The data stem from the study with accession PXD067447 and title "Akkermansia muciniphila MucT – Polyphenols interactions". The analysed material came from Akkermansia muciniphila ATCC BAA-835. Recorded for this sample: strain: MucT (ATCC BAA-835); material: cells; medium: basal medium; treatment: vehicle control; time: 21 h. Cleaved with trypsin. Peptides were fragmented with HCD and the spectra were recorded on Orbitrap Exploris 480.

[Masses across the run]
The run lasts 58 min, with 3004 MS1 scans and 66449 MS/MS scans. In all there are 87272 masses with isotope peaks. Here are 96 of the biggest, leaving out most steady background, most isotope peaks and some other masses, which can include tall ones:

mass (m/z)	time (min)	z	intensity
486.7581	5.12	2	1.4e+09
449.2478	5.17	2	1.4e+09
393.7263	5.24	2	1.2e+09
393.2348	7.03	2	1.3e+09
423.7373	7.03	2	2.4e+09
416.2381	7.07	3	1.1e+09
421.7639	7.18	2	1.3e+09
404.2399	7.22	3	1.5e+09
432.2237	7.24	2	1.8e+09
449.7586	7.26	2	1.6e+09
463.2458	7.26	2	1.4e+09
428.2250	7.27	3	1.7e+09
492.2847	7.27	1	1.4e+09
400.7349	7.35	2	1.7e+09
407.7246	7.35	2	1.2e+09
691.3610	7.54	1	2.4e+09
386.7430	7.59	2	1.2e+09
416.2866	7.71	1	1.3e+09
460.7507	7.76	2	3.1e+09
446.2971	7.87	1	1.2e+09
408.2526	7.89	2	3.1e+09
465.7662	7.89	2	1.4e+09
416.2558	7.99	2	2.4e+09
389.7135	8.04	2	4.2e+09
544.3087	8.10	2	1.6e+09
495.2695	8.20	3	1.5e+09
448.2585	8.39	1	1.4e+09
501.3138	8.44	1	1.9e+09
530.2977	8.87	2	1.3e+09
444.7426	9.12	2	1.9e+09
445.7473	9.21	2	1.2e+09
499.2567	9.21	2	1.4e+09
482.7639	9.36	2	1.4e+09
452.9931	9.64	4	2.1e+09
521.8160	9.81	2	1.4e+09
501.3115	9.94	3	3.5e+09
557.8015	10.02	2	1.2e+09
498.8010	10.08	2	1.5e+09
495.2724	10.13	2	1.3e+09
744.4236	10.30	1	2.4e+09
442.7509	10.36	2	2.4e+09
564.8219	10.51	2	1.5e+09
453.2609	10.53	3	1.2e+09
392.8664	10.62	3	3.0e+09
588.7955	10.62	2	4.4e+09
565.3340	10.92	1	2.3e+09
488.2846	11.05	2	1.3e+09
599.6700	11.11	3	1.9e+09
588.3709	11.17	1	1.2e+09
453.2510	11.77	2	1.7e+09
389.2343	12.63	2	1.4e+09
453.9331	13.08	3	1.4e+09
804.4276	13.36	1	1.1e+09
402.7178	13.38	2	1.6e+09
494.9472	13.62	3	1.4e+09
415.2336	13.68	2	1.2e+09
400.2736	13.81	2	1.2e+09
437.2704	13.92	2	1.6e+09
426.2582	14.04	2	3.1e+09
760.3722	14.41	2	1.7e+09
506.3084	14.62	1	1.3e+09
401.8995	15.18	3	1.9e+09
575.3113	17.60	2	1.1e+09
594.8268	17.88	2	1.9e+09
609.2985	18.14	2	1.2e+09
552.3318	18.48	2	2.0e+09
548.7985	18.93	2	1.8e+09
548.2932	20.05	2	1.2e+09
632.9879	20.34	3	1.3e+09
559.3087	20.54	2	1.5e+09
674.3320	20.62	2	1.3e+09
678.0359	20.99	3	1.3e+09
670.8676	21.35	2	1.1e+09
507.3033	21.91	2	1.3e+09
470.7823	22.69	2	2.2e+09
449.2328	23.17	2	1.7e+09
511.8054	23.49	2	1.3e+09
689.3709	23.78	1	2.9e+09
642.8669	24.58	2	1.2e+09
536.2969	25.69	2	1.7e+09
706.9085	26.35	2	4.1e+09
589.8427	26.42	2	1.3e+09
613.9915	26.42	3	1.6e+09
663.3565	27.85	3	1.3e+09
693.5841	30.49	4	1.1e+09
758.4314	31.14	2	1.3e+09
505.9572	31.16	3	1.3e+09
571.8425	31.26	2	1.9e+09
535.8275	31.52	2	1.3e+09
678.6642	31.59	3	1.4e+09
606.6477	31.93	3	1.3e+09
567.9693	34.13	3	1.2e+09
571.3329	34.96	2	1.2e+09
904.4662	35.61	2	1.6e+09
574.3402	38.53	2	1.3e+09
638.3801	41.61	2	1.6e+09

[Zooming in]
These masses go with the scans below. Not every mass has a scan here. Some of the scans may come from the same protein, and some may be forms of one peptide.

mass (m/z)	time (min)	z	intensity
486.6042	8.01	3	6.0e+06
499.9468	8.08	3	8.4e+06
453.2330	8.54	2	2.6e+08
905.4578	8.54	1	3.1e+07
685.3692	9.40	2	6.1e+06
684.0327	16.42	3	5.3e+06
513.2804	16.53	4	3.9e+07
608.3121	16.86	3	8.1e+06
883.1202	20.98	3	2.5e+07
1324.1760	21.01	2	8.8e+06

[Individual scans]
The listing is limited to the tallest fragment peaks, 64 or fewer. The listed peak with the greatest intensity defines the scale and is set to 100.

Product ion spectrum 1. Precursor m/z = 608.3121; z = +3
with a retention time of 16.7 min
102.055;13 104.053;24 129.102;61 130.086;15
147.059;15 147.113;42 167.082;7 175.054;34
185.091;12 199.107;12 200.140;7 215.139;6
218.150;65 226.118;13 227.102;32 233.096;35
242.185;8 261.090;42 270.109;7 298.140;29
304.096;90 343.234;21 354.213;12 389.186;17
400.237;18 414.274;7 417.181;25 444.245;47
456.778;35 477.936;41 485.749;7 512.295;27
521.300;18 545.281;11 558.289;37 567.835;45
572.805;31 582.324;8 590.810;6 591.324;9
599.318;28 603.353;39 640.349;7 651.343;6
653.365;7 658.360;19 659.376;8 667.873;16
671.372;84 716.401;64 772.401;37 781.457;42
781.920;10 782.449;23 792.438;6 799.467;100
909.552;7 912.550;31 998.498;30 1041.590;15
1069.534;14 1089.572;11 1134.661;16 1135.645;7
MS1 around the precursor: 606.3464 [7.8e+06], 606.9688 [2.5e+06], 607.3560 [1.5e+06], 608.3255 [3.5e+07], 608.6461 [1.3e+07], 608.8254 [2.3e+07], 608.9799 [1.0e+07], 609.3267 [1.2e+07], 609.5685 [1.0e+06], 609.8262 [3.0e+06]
Plausible peptides:
* EMMPEAPQKPQAAAPVK, probability 99%
From: Uncharacterized protein (Amuc_1129, B2UR70)
Annotation: 102.055 (a1), 104.053 (imm M), 129.102 (y1-H2O), 130.086 (y1-NH3), 147.113 (y1), 233.096 (a2), 261.090 (b2), 298.140 (int PEA), 343.234 (y3), 354.213 (int PQK), 414.274 (y4), 477.936 (y14 3+), 567.835 (y11 2+), 603.353 (y12 2+), 651.343 (int PEAPQK), 667.873 (y13 2+), 716.401 (y14 2+), 781.457 (y8), 781.920 (y15 2+), 909.552 (y9), 1134.661 (y11)
Likely co-fragmented peptide: ACEIKLNPEAK, charge 2, m/z 608.32; its peaks: 175.054 (b2), 218.150 (y2), 304.096 (b3), 417.181 (b4), 444.245 (y4), 558.289 (y5), 658.360 (b6), 671.372 (y6), 772.401 (b7), 799.467 (y7), 912.550 (y8), 998.498 (b9), 1041.590 (y9), 1069.534 (b10)

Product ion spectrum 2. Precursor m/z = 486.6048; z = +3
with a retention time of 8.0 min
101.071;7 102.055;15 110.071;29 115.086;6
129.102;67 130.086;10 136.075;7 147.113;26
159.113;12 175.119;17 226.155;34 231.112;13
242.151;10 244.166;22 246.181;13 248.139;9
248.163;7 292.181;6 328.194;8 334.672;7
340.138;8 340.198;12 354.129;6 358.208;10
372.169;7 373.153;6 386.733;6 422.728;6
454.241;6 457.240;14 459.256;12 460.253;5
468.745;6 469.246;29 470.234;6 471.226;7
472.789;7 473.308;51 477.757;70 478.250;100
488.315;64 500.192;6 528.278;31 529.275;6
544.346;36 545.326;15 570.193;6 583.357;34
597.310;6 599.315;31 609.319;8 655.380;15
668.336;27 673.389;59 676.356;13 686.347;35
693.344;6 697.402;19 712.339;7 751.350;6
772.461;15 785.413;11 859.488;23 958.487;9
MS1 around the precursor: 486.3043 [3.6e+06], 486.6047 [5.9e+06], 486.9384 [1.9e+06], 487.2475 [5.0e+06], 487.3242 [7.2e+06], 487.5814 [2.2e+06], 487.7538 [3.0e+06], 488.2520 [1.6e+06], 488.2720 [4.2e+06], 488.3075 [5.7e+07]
Plausible peptides:
* KAAADAASVEAPKTK, probability 99%
From: Uncharacterized protein (Amuc_1129, B2UR70)
Annotation: 102.055 (imm E), 129.102 (y1-H2O), 130.086 (y1-NH3), 147.113 (y1), 248.163 (y2), 328.194 (y6-H2O 2+), 334.672 (b8-H2O 2+), 386.733 (y7 2+), 457.240 (b5), 473.308 (y4), 528.278 (b6), 544.346 (y5), 597.310 (b13-NH3 2+), 599.315 (b7), 655.380 (y6-H2O), 668.336 (b8-H2O), 673.389 (y6), 686.347 (b8), 772.461 (y7), 785.413 (b9), 859.488 (y8)

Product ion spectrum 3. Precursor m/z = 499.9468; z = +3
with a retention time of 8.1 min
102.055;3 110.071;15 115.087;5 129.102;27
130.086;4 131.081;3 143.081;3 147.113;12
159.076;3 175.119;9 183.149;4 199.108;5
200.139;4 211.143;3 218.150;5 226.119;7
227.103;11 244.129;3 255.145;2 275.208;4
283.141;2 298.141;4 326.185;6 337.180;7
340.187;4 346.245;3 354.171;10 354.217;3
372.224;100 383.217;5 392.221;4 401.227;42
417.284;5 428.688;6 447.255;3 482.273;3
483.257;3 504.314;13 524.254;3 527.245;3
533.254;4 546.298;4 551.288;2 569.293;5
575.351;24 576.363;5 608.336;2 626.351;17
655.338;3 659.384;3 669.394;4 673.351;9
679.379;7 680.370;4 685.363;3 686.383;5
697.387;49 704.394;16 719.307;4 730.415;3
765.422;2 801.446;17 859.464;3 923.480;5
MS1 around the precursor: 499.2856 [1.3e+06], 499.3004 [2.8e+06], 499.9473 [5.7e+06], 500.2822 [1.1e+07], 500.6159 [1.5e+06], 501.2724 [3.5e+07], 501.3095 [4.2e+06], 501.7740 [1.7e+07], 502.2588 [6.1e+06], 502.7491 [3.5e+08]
Plausible peptides:
* KPLETGAPEASAAKK, probability 99%
From: Uncharacterized protein (Amuc_1129, B2UR70)
Annotation: 102.055 (imm E), 115.087 (int AA-CO), 129.102 (y1-H2O), 130.086 (y1-NH3), 131.081 (int TG-CO), 143.081 (int AA), 147.113 (y1), 159.076 (int TG), 183.149 (int PL-CO), 199.108 (int PE-CO), 200.139 (int AK), 211.143 (int PL), 226.119 (int GAP), 227.103 (int PE), 275.208 (y2), 298.141 (int APE), 340.187 (int PLE), 346.245 (y3), 392.221 (y8-H2O 2+), 401.227 (y8 2+), 417.284 (y4), 504.314 (y5), 527.245 (int PEASAA), 569.293 (int PLETGA), 575.351 (y6), 608.336 (b6-H2O), 626.351 (b6), 669.394 (a7), 679.379 (b7-H2O), 685.363 (y14 2+), 686.383 (y7-H2O), 697.387 (b7), 704.394 (y7), 801.446 (y8), 923.480 (b9)

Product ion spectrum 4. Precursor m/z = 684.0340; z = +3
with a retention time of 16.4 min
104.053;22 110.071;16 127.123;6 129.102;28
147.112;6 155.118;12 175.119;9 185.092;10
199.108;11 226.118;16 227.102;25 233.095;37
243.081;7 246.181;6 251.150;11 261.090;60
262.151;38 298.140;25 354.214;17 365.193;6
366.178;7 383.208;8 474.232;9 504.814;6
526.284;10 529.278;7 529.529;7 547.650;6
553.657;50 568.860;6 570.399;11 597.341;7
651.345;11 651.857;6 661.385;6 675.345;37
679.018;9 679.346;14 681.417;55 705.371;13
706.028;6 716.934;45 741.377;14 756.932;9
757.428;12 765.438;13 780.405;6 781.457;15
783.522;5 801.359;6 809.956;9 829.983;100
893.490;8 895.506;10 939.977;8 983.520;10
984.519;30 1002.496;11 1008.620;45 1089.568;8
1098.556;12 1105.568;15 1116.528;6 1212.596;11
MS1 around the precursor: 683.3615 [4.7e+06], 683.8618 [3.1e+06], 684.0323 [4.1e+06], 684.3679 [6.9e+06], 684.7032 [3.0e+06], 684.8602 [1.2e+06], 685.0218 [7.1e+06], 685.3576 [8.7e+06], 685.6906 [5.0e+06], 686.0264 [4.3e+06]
Relative to scan 1, this peptide measures about 227.17 Da heavier. Recurring here: scan 1's b2 and y1. Shifted by that mass, divided by the ion's charge: that scan's y3 to 570.399 (y5 here), y8 to 1008.620 (y10 here), y11 2+ to 681.417 (y13 2+ here), y12 2+ to 716.934 (y14 2+ here), y13 2+ to 781.457 (y15 2+ here).
Plausible peptides:
* EMMPEAPQKPQAAAPVKVK, probability 99%
From: Uncharacterized protein (Amuc_1129, B2UR70)
Annotation: 104.053 (imm M), 129.102 (y1-H2O), 147.112 (y1), 199.108 (int PE-CO), 226.118 (int PQ), 227.102 (int PE), 233.095 (a2), 243.081 (b2-H2O), 246.181 (y2), 261.090 (b2), 298.140 (int PEA), 354.214 (int PQK), 504.814 (y10 2+), 553.657 (y16 3+), 568.860 (y11 2+), 570.399 (y5), 597.341 (y17 3+), 651.345 (int PEAPQK), 681.417 (y13 2+), 716.934 (y14 2+), 781.457 (y15 2+), 829.983 (y16 2+), 895.506 (y17 2+), 1008.620 (y10)

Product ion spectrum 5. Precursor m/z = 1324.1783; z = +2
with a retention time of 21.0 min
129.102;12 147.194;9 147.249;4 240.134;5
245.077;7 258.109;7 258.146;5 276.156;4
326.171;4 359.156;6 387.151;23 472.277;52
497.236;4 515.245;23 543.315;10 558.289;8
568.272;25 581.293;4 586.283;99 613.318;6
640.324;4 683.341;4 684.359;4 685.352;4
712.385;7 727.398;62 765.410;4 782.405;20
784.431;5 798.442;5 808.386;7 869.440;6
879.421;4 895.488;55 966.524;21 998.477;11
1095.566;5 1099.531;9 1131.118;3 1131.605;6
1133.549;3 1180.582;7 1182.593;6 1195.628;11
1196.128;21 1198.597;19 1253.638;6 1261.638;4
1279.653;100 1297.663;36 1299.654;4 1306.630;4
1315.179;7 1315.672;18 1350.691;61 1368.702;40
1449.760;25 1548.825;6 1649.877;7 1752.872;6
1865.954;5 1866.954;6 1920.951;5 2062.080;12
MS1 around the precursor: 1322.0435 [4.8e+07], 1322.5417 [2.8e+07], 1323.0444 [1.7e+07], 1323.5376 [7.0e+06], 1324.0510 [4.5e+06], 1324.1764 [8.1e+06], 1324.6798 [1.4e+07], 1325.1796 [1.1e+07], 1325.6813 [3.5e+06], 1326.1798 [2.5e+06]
Plausible peptides:
* AADEKAPVSETVVAPSEAPAPSAPVEK, probability 99%
From: Uncharacterized protein (Amuc_1129, B2UR70)
Annotation: 129.102 (y1-H2O), 240.134 (int APA), 245.077 (int DE), 258.109 (b3), 258.146 (y2-H2O), 276.156 (y2), 326.171 (int PVE), 359.156 (a4), 387.151 (b4), 472.277 (y4), 497.236 (b5-H2O), 515.245 (b5), 543.315 (y5), 558.289 (a6), 568.272 (b6-H2O), 581.293 (int PSAPVE), 586.283 (b6), 613.318 (y6-NH3), 640.324 (y13 2+), 683.341 (b7), 727.398 (y7), 782.405 (b8), 798.442 (y8), 869.440 (b9), 895.488 (y9), 966.524 (y10), 998.477 (b10), 1095.566 (y11), 1099.531 (b11), 1131.118 (y23 2+), 1180.582 (b12-H2O), 1182.593 (y12), 1195.628 (y24 2+), 1196.128 (y24 2+ isotope), 1198.597 (b12), 1261.638 (y13-H2O), 1279.653 (y13), 1297.663 (b13), 1315.179 (prec-H2O 2+), 1315.672 (prec-NH3 2+), 1350.691 (y14), 1368.702 (b14), 1449.760 (y15), 1548.825 (y16), 1649.877 (y17), 1752.872 (b18), 1865.954 (y19), 1866.954 (y19 isotope), 1920.951 (b20), 2062.080 (y21)

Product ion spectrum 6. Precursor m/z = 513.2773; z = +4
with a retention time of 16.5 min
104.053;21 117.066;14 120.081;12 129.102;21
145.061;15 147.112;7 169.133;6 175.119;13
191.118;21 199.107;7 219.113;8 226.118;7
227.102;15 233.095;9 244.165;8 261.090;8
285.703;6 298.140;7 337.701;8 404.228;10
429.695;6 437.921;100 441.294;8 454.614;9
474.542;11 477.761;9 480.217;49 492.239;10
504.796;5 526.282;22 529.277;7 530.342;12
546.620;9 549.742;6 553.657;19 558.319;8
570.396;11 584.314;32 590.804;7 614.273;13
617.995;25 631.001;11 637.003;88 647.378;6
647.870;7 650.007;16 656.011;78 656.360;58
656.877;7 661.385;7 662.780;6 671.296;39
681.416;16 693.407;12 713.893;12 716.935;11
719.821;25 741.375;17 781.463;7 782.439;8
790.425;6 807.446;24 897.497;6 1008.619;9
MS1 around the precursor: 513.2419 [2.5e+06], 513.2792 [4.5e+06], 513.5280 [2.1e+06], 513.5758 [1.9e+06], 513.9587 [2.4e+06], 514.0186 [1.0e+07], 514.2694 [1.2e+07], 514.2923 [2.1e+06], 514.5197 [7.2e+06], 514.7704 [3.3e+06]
The same neutral mass as scan 4, in a different charge state and at about the same time. Shared peaks include scan 4's b2, y1, y5, y10, y13 2+, y14 2+, y15 2+ and y16 3+.
Plausible peptides:
* EMMPEAPQKPQAAAPVKVK, probability 90%
From: Uncharacterized protein (Amuc_1129, B2UR70)
Annotation: 104.053 (imm M), 129.102 (y1-H2O), 147.112 (y1), 233.095 (a2), 261.090 (b2), 285.703 (y5 2+), 454.614 (y13 3+), 553.657 (y16 3+), 570.396 (y5), 681.416 (y13 2+), 716.935 (y14 2+), 781.463 (y15 2+), 1008.619 (y10)

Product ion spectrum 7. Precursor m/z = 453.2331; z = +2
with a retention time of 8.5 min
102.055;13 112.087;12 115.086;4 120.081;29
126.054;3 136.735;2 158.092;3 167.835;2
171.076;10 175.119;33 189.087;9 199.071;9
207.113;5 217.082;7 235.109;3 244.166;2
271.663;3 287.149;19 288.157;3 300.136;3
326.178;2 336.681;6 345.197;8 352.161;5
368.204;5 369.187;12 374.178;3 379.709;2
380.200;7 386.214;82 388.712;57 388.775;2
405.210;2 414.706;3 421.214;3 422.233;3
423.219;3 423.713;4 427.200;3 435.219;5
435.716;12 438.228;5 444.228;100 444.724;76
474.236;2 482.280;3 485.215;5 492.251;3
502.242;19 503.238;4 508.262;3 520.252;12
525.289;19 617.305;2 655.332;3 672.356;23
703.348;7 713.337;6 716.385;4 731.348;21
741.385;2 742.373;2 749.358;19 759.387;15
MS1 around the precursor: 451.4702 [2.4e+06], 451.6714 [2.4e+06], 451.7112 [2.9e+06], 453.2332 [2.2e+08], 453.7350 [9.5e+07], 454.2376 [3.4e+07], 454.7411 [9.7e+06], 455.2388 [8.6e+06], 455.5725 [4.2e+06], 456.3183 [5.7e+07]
Plausible peptides:
* ESFRPNR, probability 95%
From: Uncharacterized protein (Amuc_1129, B2UR70)
Annotation: 102.055 (a1), 112.087 (imm R-NH3), 120.081 (imm F), 158.092 (y1-NH3), 175.119 (y1), 189.087 (a2), 199.071 (b2-H2O), 207.113 (int SF-CO), 217.082 (b2), 235.109 (int SF), 271.663 (y4 2+), 336.681 (y5-NH3 2+), 345.197 (y5 2+), 368.204 (y3-H2O), 369.187 (y3-NH3), 379.709 (y6-H2O 2+), 380.200 (y6-NH3 2+), 386.214 (y3), 388.712 (y6 2+), 444.228 (prec-H2O 2+), 444.724 (prec-NH3 2+), 502.242 (b4-H2O), 520.252 (b4), 525.289 (y4-NH3), 617.305 (b5), 672.356 (y5-NH3), 703.348 (a6), 713.337 (b6-H2O), 731.348 (b6), 759.387 (y6-NH3)

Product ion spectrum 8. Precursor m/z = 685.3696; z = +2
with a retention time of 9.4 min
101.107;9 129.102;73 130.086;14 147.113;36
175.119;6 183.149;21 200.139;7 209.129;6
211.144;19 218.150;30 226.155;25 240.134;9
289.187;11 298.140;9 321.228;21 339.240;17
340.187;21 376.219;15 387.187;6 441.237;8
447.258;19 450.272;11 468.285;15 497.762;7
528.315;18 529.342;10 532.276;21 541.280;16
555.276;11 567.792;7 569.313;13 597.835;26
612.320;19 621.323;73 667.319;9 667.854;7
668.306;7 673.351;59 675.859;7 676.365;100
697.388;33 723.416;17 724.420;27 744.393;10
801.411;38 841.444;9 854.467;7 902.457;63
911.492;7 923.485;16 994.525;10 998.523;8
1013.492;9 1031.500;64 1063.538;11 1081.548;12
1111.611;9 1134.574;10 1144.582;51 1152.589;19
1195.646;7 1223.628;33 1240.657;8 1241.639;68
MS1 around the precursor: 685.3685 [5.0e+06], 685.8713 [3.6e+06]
Against scan 3, this peptide measures about 128.09 Da lighter. The peaks in common include scan 3's b7, b9 and y1. Moved by the same mass: that scan's y3 to 218.150 (y2 here), y4 to 289.187 (y3 here), y5 to 376.219 (y4 here), y6 to 447.258 (y5 here), y8 to 673.351 (y7 here).
Plausible peptides:
* KPLETGAPEASAAK, probability 99%
From: Uncharacterized protein (Amuc_1129, B2UR70)
Annotation: 101.107 (a1), 129.102 (y1-H2O), 130.086 (y1-NH3), 147.113 (y1), 183.149 (int PL-CO), 200.139 (y2-H2O), 209.129 (b2-NH3), 211.144 (int PL), 218.150 (y2), 226.155 (b2), 289.187 (y3), 298.140 (int APE), 321.228 (b3-H2O), 339.240 (b3), 340.187 (int PLE), 376.219 (y4), 441.237 (int PLET), 447.258 (y5), 450.272 (b4-H2O), 468.285 (b4), 497.762 (b10 2+), 532.276 (b11-H2O 2+), 541.280 (b11 2+), 567.792 (b12-H2O 2+), 612.320 (b13 2+), 621.323 (y13 2+), 673.351 (y7), 676.365 (prec-H2O 2+), 697.388 (b7), 744.393 (y8), 801.411 (y9), 902.457 (y10), 923.485 (b9), 994.525 (b10), 1013.492 (y11-H2O), 1031.500 (y11), 1063.538 (b11-H2O), 1081.548 (b11), 1134.574 (b12-H2O), 1144.582 (y12), 1152.589 (b12), 1223.628 (b13), 1241.639 (y13)

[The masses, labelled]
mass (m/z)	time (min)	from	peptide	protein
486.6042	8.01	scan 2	KAAADAASVEAPKTK	Uncharacterized protein (B2UR70)
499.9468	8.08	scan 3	KPLETGAPEASAAKK	Uncharacterized protein (B2UR70)
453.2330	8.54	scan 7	ESFRPNR	Uncharacterized protein (B2UR70)
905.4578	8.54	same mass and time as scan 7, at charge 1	ESFRPNR	Uncharacterized protein (B2UR70)
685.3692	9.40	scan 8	KPLETGAPEASAAK	Uncharacterized protein (B2UR70)
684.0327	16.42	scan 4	EMMPEAPQKPQAAAPVKVK	Uncharacterized protein (B2UR70)
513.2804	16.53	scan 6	EMMPEAPQKPQAAAPVKVK	Uncharacterized protein (B2UR70)
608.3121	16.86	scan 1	EMMPEAPQKPQAAAPVK	Uncharacterized protein (B2UR70)
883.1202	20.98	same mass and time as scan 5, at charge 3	AADEKAPVSETVVAPSEAPAPSAPVEK	Uncharacterized protein (B2UR70)
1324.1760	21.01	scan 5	AADEKAPVSETVVAPSEAPAPSAPVEK	Uncharacterized protein (B2UR70)

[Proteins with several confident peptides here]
- Scans 1, 2, 3, 4, 5, 6, 7 and 8: 7 peptides of Uncharacterized protein (Amuc_1129, B2UR70). These scans cover residues 4-18, 42-56, 79-124 and 126-132 of its 273 residues.